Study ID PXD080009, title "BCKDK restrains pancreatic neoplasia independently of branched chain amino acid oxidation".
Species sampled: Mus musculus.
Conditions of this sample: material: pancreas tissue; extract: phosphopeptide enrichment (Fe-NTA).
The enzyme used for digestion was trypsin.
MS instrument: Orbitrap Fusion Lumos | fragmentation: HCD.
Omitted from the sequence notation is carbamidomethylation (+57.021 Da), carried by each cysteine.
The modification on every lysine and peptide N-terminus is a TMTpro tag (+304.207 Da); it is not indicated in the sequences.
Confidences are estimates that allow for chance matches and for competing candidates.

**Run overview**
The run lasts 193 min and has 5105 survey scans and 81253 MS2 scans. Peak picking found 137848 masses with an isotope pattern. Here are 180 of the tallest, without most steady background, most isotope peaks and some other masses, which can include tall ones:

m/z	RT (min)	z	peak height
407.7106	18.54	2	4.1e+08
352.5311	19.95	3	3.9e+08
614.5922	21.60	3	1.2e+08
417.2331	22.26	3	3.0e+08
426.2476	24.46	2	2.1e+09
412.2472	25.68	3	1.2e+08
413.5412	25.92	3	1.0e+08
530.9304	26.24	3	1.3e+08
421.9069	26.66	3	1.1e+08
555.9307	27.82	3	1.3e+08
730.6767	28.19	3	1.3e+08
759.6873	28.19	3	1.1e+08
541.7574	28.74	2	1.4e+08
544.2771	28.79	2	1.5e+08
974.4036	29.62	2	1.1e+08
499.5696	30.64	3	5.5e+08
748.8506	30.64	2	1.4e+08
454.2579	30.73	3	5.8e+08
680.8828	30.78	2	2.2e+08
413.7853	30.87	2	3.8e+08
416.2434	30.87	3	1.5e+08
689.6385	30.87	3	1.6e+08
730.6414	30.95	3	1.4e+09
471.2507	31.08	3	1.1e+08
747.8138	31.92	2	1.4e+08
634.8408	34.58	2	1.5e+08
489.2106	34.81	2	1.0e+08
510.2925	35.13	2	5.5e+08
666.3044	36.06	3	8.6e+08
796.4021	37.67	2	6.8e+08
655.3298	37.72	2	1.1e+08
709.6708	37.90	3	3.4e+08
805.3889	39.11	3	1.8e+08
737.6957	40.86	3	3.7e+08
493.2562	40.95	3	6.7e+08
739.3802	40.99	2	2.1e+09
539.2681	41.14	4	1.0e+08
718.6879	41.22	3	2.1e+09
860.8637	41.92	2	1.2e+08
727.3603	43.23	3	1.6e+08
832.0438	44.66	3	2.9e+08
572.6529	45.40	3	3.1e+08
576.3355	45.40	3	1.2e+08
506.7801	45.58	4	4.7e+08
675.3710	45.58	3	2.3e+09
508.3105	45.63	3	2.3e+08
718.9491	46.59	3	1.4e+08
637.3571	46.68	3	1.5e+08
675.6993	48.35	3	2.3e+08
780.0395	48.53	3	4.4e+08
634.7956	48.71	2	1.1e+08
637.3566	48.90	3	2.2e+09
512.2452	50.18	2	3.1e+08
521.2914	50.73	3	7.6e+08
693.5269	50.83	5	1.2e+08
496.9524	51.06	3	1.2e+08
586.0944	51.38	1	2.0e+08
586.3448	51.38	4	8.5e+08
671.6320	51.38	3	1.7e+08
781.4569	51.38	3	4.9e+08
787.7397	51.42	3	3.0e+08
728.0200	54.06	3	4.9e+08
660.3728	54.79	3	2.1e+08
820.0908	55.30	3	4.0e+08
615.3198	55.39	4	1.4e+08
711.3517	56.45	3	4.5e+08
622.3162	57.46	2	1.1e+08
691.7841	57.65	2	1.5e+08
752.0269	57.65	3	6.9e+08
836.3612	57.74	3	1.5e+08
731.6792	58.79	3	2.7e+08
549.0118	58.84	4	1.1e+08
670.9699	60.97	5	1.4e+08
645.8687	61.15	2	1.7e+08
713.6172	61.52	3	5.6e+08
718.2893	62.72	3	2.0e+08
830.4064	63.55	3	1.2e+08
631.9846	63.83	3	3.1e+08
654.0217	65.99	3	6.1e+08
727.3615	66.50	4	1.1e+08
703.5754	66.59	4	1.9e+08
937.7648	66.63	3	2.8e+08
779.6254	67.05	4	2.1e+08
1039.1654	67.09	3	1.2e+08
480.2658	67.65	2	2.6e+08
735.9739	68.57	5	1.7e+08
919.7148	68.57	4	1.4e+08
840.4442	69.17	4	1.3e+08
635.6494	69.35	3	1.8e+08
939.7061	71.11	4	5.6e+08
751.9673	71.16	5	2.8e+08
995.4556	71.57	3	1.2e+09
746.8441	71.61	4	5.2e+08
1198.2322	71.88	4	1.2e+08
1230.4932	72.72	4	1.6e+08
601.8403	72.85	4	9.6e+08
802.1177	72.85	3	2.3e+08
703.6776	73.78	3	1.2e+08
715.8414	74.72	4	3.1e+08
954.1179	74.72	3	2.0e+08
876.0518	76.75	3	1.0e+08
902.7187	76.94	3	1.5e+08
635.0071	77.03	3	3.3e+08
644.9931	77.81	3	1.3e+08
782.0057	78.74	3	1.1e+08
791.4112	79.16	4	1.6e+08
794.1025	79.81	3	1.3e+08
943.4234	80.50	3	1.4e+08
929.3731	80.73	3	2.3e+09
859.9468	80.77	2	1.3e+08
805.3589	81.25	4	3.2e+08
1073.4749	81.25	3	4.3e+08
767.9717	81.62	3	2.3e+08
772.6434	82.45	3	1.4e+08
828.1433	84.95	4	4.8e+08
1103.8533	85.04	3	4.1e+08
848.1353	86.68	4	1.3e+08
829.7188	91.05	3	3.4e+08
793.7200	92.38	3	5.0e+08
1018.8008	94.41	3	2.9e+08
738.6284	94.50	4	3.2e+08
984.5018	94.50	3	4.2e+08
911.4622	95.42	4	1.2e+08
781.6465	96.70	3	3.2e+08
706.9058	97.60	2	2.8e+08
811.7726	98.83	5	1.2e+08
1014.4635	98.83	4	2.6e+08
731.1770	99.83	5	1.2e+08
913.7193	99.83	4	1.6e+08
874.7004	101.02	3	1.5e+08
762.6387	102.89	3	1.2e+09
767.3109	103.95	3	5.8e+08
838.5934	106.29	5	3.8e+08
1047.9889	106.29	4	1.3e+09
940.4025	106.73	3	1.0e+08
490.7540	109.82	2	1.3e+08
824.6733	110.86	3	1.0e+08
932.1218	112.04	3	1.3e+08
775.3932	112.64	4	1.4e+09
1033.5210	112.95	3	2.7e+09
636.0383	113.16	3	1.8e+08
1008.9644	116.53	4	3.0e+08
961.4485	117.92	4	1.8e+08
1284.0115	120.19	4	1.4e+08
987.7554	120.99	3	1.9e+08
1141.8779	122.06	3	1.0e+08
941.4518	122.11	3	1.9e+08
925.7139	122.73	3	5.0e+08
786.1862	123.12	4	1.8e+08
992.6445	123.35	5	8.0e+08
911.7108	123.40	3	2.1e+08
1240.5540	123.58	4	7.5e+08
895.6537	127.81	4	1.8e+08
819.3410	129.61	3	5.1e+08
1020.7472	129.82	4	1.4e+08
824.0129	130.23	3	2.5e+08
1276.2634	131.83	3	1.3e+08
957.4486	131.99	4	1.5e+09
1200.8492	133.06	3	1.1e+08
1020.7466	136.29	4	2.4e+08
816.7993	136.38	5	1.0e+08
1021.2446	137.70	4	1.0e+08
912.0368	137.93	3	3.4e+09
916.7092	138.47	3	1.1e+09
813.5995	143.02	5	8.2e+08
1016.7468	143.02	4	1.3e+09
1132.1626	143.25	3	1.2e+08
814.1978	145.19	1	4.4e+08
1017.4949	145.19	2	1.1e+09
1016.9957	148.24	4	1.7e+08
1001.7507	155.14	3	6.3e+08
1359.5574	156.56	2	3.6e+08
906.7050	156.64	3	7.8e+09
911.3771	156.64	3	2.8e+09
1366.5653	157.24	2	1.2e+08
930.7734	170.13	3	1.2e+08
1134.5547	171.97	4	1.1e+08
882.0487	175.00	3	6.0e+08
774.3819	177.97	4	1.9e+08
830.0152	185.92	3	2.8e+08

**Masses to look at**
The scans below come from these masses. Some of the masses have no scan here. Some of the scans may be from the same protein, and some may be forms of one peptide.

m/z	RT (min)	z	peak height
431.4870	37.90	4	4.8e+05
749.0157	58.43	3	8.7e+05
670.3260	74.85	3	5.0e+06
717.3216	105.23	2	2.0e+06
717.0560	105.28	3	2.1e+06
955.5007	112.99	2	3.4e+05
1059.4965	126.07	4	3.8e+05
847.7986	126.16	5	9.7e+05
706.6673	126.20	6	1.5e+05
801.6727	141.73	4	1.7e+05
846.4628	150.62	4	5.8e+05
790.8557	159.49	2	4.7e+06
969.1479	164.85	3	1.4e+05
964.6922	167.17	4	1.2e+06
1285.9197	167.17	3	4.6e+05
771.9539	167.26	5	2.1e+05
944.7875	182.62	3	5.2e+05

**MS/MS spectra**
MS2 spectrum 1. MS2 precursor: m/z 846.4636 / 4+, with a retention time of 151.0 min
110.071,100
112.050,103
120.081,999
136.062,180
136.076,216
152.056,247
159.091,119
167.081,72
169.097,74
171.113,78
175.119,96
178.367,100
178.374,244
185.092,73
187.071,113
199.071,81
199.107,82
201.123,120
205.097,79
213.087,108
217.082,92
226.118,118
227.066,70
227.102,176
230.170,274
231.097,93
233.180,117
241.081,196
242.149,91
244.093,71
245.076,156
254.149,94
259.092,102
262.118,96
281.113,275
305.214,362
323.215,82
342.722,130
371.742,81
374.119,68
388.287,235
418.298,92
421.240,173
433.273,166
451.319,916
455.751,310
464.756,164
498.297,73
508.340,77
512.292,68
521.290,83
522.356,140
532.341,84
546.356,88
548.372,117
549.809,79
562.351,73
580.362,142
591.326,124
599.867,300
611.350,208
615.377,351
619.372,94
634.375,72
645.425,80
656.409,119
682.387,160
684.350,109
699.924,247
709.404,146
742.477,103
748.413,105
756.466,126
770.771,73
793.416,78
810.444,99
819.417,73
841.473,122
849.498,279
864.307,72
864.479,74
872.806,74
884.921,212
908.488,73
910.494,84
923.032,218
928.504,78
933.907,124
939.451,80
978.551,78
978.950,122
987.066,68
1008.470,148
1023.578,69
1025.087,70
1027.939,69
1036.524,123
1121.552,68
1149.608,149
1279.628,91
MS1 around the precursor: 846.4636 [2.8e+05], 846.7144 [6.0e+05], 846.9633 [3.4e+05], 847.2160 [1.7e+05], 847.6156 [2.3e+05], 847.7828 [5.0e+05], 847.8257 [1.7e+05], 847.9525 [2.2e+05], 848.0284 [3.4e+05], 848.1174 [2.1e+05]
Leading candidate: QLS[Phospho]PESLGTLQFGELSLGKEEK
How sure: 99%
Alternatives: n/a
Annotation: 120.081 immonium F, 451.319 y1+, 305.214 tag ion, 615.377 b3-H3PO4+, 599.867 y5++, 849.498 y10++, 699.924 y7++, 923.032 y11++, 433.273 b1+, 1008.470 b6-H2O+, 709.404 y3+, 580.362 y2+, 756.466 y8++, 841.473 b5-H3PO4+, 656.409 y6++, 748.413 int. GKEE, 619.372 int. GKE, 1279.628 b9-H2O+, 546.356 b2+, 939.451 b5+, 928.504 b6-H3PO4+, 978.551 y12-NH3++, 562.351 y2-H2O+, 987.066 y12++, 1121.552 b7-H2O+

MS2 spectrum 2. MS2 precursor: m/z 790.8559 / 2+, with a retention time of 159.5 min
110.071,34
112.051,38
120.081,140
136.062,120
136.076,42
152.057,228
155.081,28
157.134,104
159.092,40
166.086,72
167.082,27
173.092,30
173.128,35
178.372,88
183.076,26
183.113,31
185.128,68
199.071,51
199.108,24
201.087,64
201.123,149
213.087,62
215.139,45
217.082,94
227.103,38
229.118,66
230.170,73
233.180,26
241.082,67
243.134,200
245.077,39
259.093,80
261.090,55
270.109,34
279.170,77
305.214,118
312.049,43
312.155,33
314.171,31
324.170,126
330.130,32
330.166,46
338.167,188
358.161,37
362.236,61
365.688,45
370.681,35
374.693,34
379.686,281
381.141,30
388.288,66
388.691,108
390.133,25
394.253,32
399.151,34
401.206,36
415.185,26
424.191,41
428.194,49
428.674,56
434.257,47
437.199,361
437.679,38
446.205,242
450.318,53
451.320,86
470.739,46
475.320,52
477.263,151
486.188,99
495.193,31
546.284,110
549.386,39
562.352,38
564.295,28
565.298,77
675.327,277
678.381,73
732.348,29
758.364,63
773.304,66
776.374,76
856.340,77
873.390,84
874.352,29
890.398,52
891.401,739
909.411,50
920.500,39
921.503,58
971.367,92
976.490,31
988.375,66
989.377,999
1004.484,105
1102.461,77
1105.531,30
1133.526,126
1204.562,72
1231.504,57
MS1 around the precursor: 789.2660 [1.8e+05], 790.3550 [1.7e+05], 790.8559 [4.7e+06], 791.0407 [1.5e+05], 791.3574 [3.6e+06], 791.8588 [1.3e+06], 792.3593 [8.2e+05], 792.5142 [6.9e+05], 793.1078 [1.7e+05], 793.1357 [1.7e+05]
Leading candidate: GDS[Phospho]ETDLEALF
How sure: 99%
Alternatives: n/a
Annotation: 989.377 b6+, 891.401 b6-H3PO4+, 675.327 b4-H3PO4+, 477.263 b2+, 120.081 immonium F, 1133.526 b8-H3PO4+, 305.214 tag ion, 546.284 b3-H3PO4+, 1004.484 b7-H3PO4+, 971.367 b6-H2O+, 1102.461 b7+, 856.340 b5-H2O+, 279.170 y2+, 776.374 b5-H3PO4+, 1204.562 b9-H3PO4+, 166.086 y1+, 773.304 b4+, 362.236 b1+, 1231.504 b8+, 330.166 int. TDL, 358.161 int. DLE, 312.155 int. TDL-H2O, 314.171 int. LEA, 874.352 b5+

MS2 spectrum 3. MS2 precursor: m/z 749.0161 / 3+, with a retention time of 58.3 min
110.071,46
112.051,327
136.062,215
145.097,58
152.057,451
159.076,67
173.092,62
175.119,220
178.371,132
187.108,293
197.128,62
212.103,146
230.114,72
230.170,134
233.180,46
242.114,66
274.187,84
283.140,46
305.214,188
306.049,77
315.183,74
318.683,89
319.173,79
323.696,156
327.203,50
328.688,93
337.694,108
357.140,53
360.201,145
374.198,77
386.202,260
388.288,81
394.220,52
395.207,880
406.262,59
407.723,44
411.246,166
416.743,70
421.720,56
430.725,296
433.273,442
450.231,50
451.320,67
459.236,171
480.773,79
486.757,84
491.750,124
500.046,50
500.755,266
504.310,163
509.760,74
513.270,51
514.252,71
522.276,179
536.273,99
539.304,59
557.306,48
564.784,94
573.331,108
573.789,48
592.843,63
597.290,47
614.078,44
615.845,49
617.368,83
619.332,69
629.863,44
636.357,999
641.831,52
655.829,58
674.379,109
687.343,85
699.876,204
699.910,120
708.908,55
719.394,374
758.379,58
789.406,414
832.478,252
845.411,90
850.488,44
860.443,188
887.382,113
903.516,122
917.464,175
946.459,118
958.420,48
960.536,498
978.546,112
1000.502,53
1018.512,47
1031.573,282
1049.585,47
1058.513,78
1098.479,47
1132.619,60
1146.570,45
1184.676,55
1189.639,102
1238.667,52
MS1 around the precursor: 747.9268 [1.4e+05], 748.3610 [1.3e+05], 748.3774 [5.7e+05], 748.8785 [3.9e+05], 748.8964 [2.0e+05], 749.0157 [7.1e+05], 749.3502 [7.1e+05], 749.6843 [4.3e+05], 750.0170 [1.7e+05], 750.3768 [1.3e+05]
Leading candidate: QAS[Phospho]TDAGTAGALT[Phospho]PQHVR
How sure: 75%
Alternatives: QAST[Phospho]DAGTAGALT[Phospho]PQHVR (confidence 25%)
The site of the modification is ambiguous.
Annotation under the best match: 636.357 y5+, 960.536 y9-H3PO4+, 433.273 b1+, 789.406 b5-H3PO4+, 719.394 y6-H3PO4+, 1031.573 y10-H3PO4+, 832.478 y7-H3PO4+, 175.119 y1+, 860.443 b6-H3PO4+, 305.214 tag ion, 522.276 y4-NH3+, 917.464 b7-H3PO4+, 411.246 y3+, 504.310 b2+, 212.103 int. AGT-H2O, 360.201 y6-H3PO4++, 903.516 y8-H3PO4+, 887.382 b5+, 674.379 b4-H3PO4+, 573.331 b3-H3PO4+, 1189.639 y12-H3PO4+, 318.683 y5++, 274.187 y2+, 480.773 y9-H3PO4++, 1058.513 y9+, 230.114 int. AGT, 416.743 y7-H3PO4++, 619.332 y5-NH3+, 159.076 int. GT, 173.092 int. TA, 1132.619 y11-H3PO4+, 539.304 y4+, 145.097 int. TA-CO, 394.220 y3-NH3+, 958.420 b6+, 1018.512 b8-H3PO4+, 1098.479 b8-H2O+, 110.071 immonium H, 1146.570 b10-H3PO4+

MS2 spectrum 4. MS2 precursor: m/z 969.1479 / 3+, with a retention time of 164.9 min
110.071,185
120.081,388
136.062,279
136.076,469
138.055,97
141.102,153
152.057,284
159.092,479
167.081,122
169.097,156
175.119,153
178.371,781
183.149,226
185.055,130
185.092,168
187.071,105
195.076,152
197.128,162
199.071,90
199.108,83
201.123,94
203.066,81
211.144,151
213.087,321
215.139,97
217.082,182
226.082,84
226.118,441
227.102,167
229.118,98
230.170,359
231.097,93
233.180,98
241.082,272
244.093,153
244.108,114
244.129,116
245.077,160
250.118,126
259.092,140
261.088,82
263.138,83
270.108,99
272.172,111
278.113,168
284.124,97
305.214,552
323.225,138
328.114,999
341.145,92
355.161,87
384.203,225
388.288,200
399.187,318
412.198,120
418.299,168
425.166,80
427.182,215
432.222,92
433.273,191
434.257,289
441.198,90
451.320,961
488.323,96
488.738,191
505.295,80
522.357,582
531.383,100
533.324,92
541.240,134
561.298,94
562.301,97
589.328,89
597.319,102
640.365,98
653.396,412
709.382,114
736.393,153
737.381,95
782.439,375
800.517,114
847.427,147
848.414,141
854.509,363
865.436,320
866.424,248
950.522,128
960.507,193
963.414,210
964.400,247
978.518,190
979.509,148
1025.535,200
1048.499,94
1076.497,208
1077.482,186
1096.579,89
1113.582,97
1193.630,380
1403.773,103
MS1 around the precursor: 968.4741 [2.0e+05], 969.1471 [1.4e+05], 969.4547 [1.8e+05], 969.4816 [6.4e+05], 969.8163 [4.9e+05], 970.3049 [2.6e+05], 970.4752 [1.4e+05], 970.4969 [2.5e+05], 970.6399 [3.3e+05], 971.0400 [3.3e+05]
Leading candidate: QSS[Phospho]FEIPDDVPLPAGWEMAK
How sure: 55%
Alternatives: QS[Phospho]SFEIPDDVPLPAGWEMAK (confidence 45%)
The site of the modification is ambiguous.
Annotation under the best match: 328.114 int. PDD, 451.320 y1+, 522.357 y2+, 305.214 tag ion, 159.092 immonium W, 226.118 int. PAG, 653.396 y3+, 120.081 immonium F, 1193.630 y8+, 782.439 y4+, 865.436 b5-H3PO4+, 427.182 int. PDDV, 963.414 b5+, 1076.497 b6+, 1025.535 y6+, 433.273 b1+, 978.518 b6-H3PO4+, 736.393 b4-H3PO4+, 541.240 int. PAGWE, 412.198 int. PAGW, 1403.773 y10+, 597.319 y8++, 1048.499 a6+, 441.198 int. IPDD, 589.328 b3-H3PO4+, 1096.579 y7+

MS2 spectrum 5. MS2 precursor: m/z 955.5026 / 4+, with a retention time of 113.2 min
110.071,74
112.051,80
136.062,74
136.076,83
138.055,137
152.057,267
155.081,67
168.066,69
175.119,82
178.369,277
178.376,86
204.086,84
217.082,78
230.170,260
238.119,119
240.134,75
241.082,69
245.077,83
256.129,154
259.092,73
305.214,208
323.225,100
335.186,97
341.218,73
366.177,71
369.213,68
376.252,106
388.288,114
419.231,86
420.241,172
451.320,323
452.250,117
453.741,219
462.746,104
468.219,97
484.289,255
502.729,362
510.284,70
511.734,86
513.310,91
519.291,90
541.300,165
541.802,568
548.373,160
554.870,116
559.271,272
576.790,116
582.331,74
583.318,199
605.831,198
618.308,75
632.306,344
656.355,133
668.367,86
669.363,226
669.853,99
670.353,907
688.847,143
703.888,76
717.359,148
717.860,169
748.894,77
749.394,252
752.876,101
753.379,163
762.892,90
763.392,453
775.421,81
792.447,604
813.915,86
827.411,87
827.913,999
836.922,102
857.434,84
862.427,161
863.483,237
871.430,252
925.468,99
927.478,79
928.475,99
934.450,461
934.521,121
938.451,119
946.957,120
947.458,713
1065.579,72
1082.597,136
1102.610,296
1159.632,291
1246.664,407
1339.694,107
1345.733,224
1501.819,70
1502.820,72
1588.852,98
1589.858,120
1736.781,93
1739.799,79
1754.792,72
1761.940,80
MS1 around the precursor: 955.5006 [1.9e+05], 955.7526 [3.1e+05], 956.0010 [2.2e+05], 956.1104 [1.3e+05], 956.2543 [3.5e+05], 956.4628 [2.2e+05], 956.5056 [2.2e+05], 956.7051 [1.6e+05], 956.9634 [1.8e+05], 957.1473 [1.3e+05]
Leading candidate: AHSS[Phospho]PASLQLGAVSPGTLTASGVVSGPAAAPAAQHLR
How sure: 50%
Alternatives: AHS[Phospho]SPASLQLGAVSPGTLTASGVVSGPAAAPAAQHLR (confidence 45%)
The site of the modification is ambiguous.
Annotation under the best match: 792.447 y7+, 1246.664 y13+, 502.729 b7-H2O++, 632.306 b9++, 1102.610 y11+, 1159.632 y12+, 559.271 b8-H2O++, 863.483 y8+, 669.363 b4-H3PO4+, 1345.733 y14+, 305.214 tag ion, 583.318 b9-H3PO4++, 717.860 b11++ isotope, 541.300 int. PGTLTA, 753.379 b12++ isotope, 256.129 int. PAS, 717.359 b11++, 688.847 b10++, 934.521 y9+, 1589.858 y17+ isotope, 238.119 int. PAS-H2O, 376.252 b1+, 462.746 b7-H3PO4++, 836.922 b14-H2O++, 752.876 b12++, 1588.852 y17+, 468.219 b6++, 335.186 b4-H3PO4++, 513.310 b2+, 519.291 b8-H3PO4++, 419.231 b6-H3PO4++, 511.734 b7++, 668.367 b11-H3PO4++, 175.119 y1+, 775.421 y7-NH3+, 703.888 b12-H3PO4++, 240.134 int. PAA, 110.071 immonium H, 582.331 b3-H2O+, 341.218 int. LGAV, 1502.820 y16+ isotope, 1501.819 y16+, 369.213 int. PASL

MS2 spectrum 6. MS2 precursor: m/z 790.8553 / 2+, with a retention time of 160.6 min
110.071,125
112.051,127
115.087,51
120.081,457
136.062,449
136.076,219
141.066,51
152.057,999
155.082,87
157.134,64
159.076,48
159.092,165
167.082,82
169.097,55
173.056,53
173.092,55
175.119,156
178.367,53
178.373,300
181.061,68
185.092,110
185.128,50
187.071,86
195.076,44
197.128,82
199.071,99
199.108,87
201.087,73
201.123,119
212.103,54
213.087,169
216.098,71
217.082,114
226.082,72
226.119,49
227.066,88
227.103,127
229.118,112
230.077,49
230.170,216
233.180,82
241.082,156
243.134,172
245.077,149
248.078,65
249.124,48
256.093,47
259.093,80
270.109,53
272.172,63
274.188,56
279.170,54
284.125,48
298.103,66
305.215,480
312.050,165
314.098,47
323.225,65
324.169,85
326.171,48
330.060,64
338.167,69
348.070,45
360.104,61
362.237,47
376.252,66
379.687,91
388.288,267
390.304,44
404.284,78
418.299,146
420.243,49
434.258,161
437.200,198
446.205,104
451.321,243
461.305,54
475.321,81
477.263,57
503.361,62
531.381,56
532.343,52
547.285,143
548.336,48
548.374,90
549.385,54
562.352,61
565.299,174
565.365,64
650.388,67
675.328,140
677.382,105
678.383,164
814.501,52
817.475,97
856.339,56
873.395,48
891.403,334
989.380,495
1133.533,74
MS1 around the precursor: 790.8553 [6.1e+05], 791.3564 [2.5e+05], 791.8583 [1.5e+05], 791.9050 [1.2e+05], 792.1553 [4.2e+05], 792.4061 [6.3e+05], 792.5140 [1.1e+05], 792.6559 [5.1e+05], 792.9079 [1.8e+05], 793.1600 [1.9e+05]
The same precursor as scan 2. The peaks in common include scan 2's b1+, b2+, b6+ and y2+.
Leading candidate: GDS[Phospho]ETDLEALF
How sure: 65%
Alternatives: n/a
Annotation: 989.380 b6+, 305.215 tag ion, 120.081 immonium F, 891.403 b6-H3PO4+, 675.328 b4-H3PO4+, 1133.533 b8-H3PO4+, 477.263 b2+, 856.339 b5-H2O+, 279.170 y2+, 362.237 b1+

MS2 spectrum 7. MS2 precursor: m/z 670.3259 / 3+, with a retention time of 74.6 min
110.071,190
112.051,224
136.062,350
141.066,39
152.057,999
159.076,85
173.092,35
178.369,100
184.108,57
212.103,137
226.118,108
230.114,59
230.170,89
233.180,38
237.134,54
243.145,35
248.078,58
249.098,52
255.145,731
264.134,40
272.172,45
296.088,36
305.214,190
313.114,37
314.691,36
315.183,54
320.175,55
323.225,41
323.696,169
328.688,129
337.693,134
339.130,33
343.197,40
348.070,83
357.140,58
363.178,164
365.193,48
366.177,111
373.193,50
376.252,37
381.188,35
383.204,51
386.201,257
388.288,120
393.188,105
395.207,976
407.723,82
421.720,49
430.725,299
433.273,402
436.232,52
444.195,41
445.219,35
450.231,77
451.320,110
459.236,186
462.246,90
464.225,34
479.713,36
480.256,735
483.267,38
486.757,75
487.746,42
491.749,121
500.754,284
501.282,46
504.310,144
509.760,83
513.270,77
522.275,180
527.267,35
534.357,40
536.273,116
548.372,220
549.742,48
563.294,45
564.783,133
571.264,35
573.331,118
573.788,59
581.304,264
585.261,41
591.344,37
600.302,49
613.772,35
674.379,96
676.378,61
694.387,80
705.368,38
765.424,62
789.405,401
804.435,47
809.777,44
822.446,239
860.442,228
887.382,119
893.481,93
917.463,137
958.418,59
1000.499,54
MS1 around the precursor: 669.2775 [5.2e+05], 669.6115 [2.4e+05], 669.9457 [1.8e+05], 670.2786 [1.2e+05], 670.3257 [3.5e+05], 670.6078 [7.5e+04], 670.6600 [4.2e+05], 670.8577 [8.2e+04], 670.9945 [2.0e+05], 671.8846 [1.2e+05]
Leading candidate: QAST[Phospho]DAGTAGALTPQHV
How sure: 50%
Alternatives: QAS[Phospho]TDAGTAGALTPQHV (confidence 50%)
The site of the modification is ambiguous.
Annotation under the best match: 480.256 y4+, 255.145 y2+, 433.273 b1+, 789.405 b5-H3PO4+, 581.304 y5+, 822.446 y8+, 860.442 b6-H3PO4+, 110.071 immonium H, 305.214 tag ion, 363.178 int. PQH, 504.310 b2+, 212.103 int. AGT-H2O, 917.463 b7-H3PO4+, 887.382 b5+, 573.331 b3-H2O+, 366.177 y3-NH3+, 674.379 b4-H3PO4+, 893.481 y9+, 462.246 y4-H2O+, 694.387 y6+, 765.424 y7+, 676.378 y6-H2O+, 230.114 int. AGT, 958.418 b6+, 237.134 y2-H2O+, 383.204 y3+, 365.193 y3-H2O+, 804.435 y8-H2O+, 563.294 y5-H2O+, 343.197 int. GALT, 591.344 b3+, 464.225 int. TPQH

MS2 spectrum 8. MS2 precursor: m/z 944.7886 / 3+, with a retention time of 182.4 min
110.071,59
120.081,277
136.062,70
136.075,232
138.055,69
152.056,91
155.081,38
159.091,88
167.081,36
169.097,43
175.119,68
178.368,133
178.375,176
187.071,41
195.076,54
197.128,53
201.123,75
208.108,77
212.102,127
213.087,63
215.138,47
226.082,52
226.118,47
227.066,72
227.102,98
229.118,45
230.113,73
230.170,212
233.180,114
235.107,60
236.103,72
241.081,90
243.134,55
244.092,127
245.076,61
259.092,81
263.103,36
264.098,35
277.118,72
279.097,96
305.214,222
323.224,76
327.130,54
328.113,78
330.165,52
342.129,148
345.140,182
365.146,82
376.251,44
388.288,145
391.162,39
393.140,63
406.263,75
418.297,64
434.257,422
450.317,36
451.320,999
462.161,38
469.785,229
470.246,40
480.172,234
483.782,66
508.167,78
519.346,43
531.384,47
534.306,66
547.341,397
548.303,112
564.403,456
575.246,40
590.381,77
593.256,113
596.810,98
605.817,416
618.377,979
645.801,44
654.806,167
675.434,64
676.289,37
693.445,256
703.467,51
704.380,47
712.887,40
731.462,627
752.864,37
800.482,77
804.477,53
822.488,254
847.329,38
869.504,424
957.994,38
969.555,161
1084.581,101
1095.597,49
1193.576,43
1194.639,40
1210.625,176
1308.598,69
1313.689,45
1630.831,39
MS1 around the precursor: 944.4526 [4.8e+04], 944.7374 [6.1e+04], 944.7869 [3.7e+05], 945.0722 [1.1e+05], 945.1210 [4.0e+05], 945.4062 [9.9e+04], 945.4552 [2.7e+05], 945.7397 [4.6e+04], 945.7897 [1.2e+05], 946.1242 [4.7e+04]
Leading candidate: ELALS[Phospho]S[Phospho]PEDLTQDFEELK
How sure: 99%
Alternatives: n/a
Annotation: 451.320 y1+, 618.377 b3+, 731.462 b4+, 564.403 y2+, 434.257 b1+, 547.341 b2+, 120.081 immonium F, 693.445 y3+, 822.488 y4+, 305.214 tag ion, 345.140 int. TQD, 969.555 y5+, 342.129 int. PED, 212.102 int. TQ-H2O, 244.092 int. QD, 1084.581 y6+, 227.102 int. PE, 241.081 int. EE-H2O, 259.092 int. EE, 800.482 b5-H3PO4+, 590.381 a3+, 406.263 a1+, 201.123 int. DL-CO, 230.113 int. TQ, 227.066 int. ED-H2O, 277.118 int. FE, 1308.598 b9-H3PO4+, 675.434 y3-H2O+, 245.076 int. ED, 235.107 int. DF-CO, 243.134 int. EL, 327.130 int. TQD-H2O, 804.477 y4-H2O+, 197.128 int. LT-H2O, 330.165 int. DLT, 703.467 a4+, 215.138 int. LT, 229.118 int. DL, 1313.689 y8+, 519.346 a2+, 1193.576 b8-H3PO4+, 1194.639 y7-H2O+, 391.162 int. QDF, 263.103 int. DF

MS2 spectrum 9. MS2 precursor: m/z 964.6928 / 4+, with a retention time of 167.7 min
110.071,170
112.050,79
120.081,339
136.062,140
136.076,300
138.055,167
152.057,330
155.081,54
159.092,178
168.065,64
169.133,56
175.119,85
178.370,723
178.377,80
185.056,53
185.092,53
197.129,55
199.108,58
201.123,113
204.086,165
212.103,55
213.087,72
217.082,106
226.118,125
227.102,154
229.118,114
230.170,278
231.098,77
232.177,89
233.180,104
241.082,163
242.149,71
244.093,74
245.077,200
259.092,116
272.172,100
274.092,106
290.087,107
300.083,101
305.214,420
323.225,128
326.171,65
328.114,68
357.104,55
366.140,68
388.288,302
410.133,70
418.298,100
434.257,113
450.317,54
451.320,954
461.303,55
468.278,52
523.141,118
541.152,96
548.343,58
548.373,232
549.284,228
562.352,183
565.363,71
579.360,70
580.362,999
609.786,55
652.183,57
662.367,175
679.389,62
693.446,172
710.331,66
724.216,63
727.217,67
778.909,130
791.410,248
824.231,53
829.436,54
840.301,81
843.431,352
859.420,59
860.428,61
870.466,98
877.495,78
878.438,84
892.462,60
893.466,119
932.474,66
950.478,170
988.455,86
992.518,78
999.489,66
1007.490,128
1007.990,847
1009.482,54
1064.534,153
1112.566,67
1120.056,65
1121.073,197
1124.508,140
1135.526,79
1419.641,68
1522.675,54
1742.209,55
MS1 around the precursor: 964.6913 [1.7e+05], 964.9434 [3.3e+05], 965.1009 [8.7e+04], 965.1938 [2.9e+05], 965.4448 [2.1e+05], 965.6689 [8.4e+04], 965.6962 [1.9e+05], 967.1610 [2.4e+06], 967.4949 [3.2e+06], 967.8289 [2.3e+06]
Leading candidate: EDLESMDKEVDDILGEGS[Phospho]DDS[Phospho]DIEK
How sure: 99%
Alternatives: n/a
Annotation: 580.362 y2+, 451.320 y1+, 1007.990 b12++, 305.214 tag ion, 843.431 b9++, 791.410 b4+, 549.284 b2+, 1121.073 b14++, 562.352 y2-H2O+, 662.367 b3+, 693.446 y3+, 950.478 b11++, 1064.534 b13++, 1124.508 b7+, 778.909 b8++, 434.257 b1+, 878.438 b5+, 877.495 y5-H3PO4+, 992.518 y6-H3PO4+, 244.093 int. GEG, 1112.566 b14-NH3++, 860.428 b5-H2O+, 1009.482 b6+

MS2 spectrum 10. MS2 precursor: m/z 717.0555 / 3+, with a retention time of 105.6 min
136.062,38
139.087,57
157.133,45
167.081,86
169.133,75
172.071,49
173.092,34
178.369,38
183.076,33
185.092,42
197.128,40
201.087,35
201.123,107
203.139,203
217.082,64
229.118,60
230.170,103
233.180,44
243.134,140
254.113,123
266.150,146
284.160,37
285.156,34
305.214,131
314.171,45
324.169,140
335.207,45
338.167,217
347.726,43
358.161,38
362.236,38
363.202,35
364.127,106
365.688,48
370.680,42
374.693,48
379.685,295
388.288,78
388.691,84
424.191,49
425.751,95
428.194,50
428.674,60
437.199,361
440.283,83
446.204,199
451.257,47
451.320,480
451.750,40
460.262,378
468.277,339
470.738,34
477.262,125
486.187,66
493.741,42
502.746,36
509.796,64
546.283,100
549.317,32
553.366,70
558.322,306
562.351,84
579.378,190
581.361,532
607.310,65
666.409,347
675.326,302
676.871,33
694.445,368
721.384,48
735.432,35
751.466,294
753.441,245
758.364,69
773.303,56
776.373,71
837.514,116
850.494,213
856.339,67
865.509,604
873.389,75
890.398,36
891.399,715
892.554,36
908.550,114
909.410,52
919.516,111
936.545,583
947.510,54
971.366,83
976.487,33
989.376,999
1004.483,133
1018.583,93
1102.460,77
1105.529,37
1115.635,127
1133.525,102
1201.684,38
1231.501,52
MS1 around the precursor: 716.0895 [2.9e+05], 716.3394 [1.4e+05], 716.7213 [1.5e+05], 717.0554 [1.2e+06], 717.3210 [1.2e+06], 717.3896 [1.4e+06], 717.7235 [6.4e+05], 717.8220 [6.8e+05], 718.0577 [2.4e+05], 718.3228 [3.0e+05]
Leading candidate: YLLGNAPVS[Phospho]PSSQK
How sure: 99%
Alternatives: n/a
Annotation: 865.509 b5+, 936.545 b6+, 581.361 b2+, 451.320 y1+, 460.262 y6-H3PO4++, 694.445 b3+, 666.409 y3+, 468.277 b1+, 558.322 y8-H3PO4++, 751.466 b4+, 753.441 y4+, 850.494 y5+, 579.378 y2+, 305.214 tag ion, 1115.635 b8-NH3+, 837.514 a5+, 908.550 a6+, 919.516 b6-NH3+, 364.127 int. PVS[Phospho], 425.751 y5++, 1018.583 y7-H3PO4+, 167.081 int. PS-H2O, 562.351 y2-NH3+, 440.283 a1+, 169.133 int. PV-CO, 553.366 a2+, 607.310 y8++, 509.796 y7-H3PO4++, 172.071 int. GN, 185.092 int. PS, 197.128 int. PV, 1201.684 b9-H3PO4+, 735.432 y4-H2O+, 285.156 int. LGN

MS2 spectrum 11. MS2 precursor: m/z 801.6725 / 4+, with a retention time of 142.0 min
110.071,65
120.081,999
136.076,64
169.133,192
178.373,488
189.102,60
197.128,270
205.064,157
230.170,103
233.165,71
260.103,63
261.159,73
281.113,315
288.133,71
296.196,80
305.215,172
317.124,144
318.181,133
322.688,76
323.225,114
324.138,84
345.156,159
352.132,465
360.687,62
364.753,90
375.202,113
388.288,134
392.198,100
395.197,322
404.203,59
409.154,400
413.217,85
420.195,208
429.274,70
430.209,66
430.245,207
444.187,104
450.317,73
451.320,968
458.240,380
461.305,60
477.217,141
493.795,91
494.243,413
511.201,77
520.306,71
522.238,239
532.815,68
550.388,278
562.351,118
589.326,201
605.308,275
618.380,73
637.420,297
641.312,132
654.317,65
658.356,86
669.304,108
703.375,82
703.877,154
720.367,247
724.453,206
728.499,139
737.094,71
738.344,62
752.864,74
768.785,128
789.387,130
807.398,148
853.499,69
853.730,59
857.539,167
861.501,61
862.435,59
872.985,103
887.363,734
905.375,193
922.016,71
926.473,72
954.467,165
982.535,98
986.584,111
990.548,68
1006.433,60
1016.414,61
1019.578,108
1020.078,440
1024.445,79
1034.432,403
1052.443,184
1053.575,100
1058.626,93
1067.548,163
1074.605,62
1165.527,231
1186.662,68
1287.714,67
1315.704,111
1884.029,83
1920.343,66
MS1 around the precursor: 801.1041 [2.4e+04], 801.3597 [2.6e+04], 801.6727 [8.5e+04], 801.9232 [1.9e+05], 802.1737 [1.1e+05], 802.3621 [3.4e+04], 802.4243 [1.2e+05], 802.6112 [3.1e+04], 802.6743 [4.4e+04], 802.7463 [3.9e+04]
Leading candidate: TNS[Phospho]MSFLPVVKEEAEESSVK
How sure: 95%
Alternatives: n/a
Annotation: 120.081 immonium F, 451.320 y1+, 887.363 b5-H2O+, 1020.078 y13++, 1034.432 b6-H2O+, 637.420 y3+, 550.388 y2+, 720.367 b4-H3PO4+, 1165.527 b7+, 724.453 y4+, 589.326 b3-H3PO4+, 905.375 b5+, 1052.443 b6+, 305.215 tag ion, 857.539 int. PVVKE, 954.467 b6-H3PO4+, 1067.548 b7-H3PO4+, 807.398 b5-H3PO4+, 728.499 int. PVVK, 986.584 int. PVVKEE, 1053.575 y7+, 982.535 y6+, 296.196 int. PVV, 1024.445 a6+, 520.306 b2+, 922.016 y11++, 853.499 y5+

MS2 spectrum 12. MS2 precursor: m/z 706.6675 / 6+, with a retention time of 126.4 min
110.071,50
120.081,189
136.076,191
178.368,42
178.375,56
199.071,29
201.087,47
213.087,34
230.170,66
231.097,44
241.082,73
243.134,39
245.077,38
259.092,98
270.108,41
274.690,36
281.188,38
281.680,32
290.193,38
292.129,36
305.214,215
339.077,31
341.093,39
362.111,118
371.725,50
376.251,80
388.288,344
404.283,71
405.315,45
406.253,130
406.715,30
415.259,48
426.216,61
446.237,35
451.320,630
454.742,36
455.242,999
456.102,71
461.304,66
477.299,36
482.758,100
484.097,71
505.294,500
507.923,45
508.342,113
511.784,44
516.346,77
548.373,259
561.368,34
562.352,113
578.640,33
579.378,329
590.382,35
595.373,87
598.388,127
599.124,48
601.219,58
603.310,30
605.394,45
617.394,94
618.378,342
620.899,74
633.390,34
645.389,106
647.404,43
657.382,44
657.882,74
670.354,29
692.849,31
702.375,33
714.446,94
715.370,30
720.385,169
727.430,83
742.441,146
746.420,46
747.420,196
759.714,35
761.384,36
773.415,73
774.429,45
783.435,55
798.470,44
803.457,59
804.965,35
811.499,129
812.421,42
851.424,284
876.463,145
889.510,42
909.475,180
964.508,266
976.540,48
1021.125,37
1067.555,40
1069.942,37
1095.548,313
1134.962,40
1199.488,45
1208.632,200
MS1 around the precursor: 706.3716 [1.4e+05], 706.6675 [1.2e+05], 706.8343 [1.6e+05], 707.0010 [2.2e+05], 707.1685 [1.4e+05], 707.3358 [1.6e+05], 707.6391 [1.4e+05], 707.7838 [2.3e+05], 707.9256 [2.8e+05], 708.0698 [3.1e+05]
Leading candidate: AELEEMEEVHPS[Phospho]DEEEEETKAESFYQK
How sure: 75%
Alternatives: AELEEMEEVHPSDEEEEET[Phospho]KAESFYQK (confidence 15%)
The site of the modification is ambiguous.
Annotation under the best match: 451.320 y1+, 505.294 b2+, 618.378 b3+, 579.378 y2+, 305.214 tag ion, 747.420 b4+, 136.076 immonium Y, 120.081 immonium F, 742.441 y3+, 876.463 b5+, 562.352 y2-NH3+, 376.251 b1+, 110.071 immonium H, 371.725 y3++, 976.540 y5+, 605.394 int. TKA, 889.510 y4+, 290.193 y2++, 1069.942 b15++, 477.299 a2+, 804.965 y8++, 590.382 a3+, 633.390 int. KAE, 561.368 y2-H2O+, 281.680 y2-NH3++

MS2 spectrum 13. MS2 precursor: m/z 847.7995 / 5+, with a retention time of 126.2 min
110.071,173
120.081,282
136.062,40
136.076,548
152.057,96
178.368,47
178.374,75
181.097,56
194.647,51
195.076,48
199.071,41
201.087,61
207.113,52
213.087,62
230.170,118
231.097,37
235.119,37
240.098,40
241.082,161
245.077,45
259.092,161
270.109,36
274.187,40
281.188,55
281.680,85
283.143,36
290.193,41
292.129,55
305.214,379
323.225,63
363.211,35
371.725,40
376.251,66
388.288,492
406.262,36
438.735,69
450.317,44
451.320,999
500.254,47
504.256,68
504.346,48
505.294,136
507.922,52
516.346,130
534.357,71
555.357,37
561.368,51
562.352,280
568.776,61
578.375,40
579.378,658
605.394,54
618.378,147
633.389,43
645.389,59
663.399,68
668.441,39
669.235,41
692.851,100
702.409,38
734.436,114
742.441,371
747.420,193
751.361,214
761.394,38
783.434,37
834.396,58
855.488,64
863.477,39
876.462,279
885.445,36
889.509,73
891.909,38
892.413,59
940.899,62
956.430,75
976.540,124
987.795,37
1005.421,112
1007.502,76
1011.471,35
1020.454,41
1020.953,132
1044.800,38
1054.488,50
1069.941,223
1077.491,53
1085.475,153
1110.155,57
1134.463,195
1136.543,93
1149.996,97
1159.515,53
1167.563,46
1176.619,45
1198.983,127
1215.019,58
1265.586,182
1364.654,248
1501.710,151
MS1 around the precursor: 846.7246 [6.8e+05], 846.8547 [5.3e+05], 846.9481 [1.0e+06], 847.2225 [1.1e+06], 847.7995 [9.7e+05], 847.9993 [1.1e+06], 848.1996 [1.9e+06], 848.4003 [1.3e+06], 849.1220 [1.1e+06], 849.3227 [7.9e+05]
Leading candidate: AELEEMEEVHPS[Phospho]DEEEEETKAESFYQK
How sure: 99%
Alternatives: n/a
Annotation: 451.320 y1+, 579.378 y2+, 136.076 immonium Y, 305.214 tag ion, 742.441 y3+, 120.081 immonium F, 562.352 y2-NH3+, 876.462 b5+, 1364.654 b9+, 1069.941 b15++, 751.361 b10++, 1134.463 b16++, 747.420 b4+, 1265.586 b8+, 110.071 immonium H, 241.082 int. EE-H2O, 259.092 int. EE, 1085.475 b16-H3PO4++, 1501.710 b10+, 618.378 b3+, 505.294 b2+, 1020.953 b15-H3PO4++, 516.346 int. TK-H2O, 1198.983 b17++, 976.540 y5+, 734.436 int. ETKA, 1005.421 b14++, 1149.996 b17-H3PO4++, 1136.543 b7+, 281.680 y2-NH3++, 1007.502 b6+, 956.430 b14-H3PO4++, 889.509 y4+, 534.357 int. TK, 663.399 int. ETK, 376.251 b1+, 855.488 y9++, 940.899 b13++, 213.087 int. ET-H2O, 201.087 int. AE, 645.389 int. ETK-H2O, 892.413 b13-H3PO4++ isotope, 834.396 b12-H3PO4++, 292.129 int. YQ, 605.394 int. TKA, 561.368 y2-H2O+, 504.346 int. KA, 1176.619 y7+, 245.077 int. DE, 633.389 int. KAE, 1020.454 b20+++, 290.193 y2++, 371.725 y3++, 891.909 b13-H3PO4++, 231.097 int. ET, 235.119 int. HP, 363.211 y3-NH3++

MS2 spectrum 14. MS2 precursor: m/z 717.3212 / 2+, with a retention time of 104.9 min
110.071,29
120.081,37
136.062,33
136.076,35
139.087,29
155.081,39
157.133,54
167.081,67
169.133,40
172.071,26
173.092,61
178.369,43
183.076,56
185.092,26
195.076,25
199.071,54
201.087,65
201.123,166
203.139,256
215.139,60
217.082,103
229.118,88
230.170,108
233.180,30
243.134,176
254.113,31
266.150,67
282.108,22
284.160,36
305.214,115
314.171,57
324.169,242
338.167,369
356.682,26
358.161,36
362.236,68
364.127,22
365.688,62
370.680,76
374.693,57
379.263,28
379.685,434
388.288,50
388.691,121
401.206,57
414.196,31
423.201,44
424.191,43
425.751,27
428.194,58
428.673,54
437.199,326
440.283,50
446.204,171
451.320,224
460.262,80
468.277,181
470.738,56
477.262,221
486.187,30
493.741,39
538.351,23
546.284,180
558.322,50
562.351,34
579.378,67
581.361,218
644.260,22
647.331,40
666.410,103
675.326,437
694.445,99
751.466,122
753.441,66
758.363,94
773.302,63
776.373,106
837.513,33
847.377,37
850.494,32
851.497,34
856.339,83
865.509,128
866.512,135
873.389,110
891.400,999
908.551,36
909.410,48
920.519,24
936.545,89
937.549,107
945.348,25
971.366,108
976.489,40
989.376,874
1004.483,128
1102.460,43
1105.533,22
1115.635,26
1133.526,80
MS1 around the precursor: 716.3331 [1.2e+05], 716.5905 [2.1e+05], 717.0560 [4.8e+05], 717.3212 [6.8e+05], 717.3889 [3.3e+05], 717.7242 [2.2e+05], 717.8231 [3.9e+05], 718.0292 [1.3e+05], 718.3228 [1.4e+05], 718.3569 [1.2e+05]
Compared with scan 2, the neutral mass is about 147.07 Da lighter. Recurring here: that scan's b1+, b2+, b4+, b6+ and b7+.
Leading candidate: GDS[Phospho]ETDLEAL
How sure: 99%
Alternatives: n/a
Annotation: 891.400 b6-H3PO4+, 989.376 b6+, 675.326 b4-H3PO4+, 203.139 y2+, 477.262 b2+, 546.284 b3-H3PO4+, 1004.483 b7-H3PO4+, 305.214 tag ion, 971.366 b6-H2O+, 776.373 b5-H3PO4+, 856.339 b5-H2O+, 1133.526 b8-H3PO4+, 362.236 b1+, 773.302 b4+, 314.171 y3-H2O+, 1102.460 b7+, 358.161 int. DLE, 644.260 b3+

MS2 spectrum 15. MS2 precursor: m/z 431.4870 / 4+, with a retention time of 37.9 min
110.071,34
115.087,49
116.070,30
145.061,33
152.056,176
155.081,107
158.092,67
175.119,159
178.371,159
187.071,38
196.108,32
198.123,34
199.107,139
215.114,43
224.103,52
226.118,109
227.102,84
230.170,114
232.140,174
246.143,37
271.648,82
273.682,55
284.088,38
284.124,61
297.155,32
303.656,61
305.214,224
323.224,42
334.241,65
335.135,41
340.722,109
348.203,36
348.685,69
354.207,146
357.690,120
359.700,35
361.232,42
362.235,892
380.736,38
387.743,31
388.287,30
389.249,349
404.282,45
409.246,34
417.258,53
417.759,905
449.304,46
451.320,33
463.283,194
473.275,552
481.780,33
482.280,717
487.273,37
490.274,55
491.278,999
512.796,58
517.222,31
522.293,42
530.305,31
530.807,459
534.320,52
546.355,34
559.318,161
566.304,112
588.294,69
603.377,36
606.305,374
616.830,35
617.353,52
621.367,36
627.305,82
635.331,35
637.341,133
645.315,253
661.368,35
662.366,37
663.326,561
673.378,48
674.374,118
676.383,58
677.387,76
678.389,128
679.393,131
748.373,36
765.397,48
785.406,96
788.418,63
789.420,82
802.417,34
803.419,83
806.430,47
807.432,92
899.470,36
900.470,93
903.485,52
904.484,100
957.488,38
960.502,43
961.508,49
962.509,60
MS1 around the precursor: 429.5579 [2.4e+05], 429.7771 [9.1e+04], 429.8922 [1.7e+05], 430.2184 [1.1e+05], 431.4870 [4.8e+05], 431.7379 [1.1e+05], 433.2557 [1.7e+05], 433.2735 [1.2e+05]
Leading candidate: GEDGPEGP[Oxidation]KGR
How sure: 75%
Alternatives: n/a
Annotation: 491.278 b2+, 417.759 y5++, 362.235 b1+, 482.280 y6++, 663.326 b4+, 530.807 y7++, 606.305 b3+, 389.249 y4++, 645.315 b4-H2O+, 305.214 tag ion, 463.283 a2+, 232.140 y2+, 559.318 y8++, 175.119 y1+, 354.207 y7+++, 199.107 int. PE-CO, 155.081 int. GP, 227.102 int. PE, 588.294 b3-H2O+, 158.092 y1-NH3+, 334.241 a1+, 284.124 int. GPE, 215.114 y2-NH3+, 522.293 y7-NH3++, 187.071 int. EG, 380.736 y4-NH3++, 603.377 int. GP[Oxidation]K, 635.331 a4+, 616.830 y9++, 546.355 int. P[Oxidation]K, 409.246 y5-NH3++

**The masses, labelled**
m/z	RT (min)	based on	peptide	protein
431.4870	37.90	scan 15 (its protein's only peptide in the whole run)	GEDGPEGP[Oxidation]KGR (uncertain)	Col5a1 (or a close relative), if the peptide is right (rests on one peptide)
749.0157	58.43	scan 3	QAS[Phospho]TDAGTAGALT[Phospho]PQHVR (site uncertain)	Yap1
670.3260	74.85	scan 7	QAST[Phospho]DAGTAGALTPQHV (site uncertain)	Yap1
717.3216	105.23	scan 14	GDS[Phospho]ETDLEAL	Yap1
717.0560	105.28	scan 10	YLLGNAPVS[Phospho]PSSQK	Terf2ip
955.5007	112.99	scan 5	AHSS[Phospho]PASLQLGAVSPGTLTASGVVSGPAAAPAAQHLR (site uncertain)	Yap1
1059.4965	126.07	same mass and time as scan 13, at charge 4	AELEEMEEVHPS[Phospho]DEEEEETKAESFYQK	Map1a
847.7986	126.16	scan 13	AELEEMEEVHPS[Phospho]DEEEEETKAESFYQK	Map1a
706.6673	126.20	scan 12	AELEEMEEVHPS[Phospho]DEEEEETKAESFYQK (site uncertain)	Map1a
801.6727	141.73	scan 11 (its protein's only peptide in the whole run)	TNS[Phospho]MSFLPVVKEEAEESSVK	Syne2 (rests on one peptide)
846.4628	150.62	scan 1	QLS[Phospho]PESLGTLQFGELSLGKEEK	Map1a
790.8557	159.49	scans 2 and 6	GDS[Phospho]ETDLEALF	Yap1
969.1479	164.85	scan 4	QSS[Phospho]FEIPDDVPLPAGWEMAK (site uncertain)	Yap1
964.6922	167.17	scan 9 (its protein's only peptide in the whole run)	EDLESMDKEVDDILGEGS[Phospho]DDS[Phospho]DIEK	Ctdp1 (rests on one peptide)
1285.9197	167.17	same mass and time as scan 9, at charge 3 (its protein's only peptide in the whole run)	EDLESMDKEVDDILGEGS[Phospho]DDS[Phospho]DIEK	Ctdp1 (rests on one peptide)
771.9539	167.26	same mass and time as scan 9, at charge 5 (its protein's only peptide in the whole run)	EDLESMDKEVDDILGEGS[Phospho]DDS[Phospho]DIEK	Ctdp1 (rests on one peptide)
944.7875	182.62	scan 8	ELALS[Phospho]S[Phospho]PEDLTQDFEELK	Map1a

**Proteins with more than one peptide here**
- Scans 1, 8, 12 and 13: 3 peptides of Microtubule-associated protein 1A (Map1a, Q9QYR6). These scans cover residues 522-539, 656-682 and 1203-1224 of its 2776 residues.
- Scans 2, 3, 4, 5, 7 and 14: 6 peptides of Transcriptional coactivator YAP1 (Yap1, P46938). These scans cover residues 44-54 and 92-166 of its 488 residues. Scan 6 may belong here too.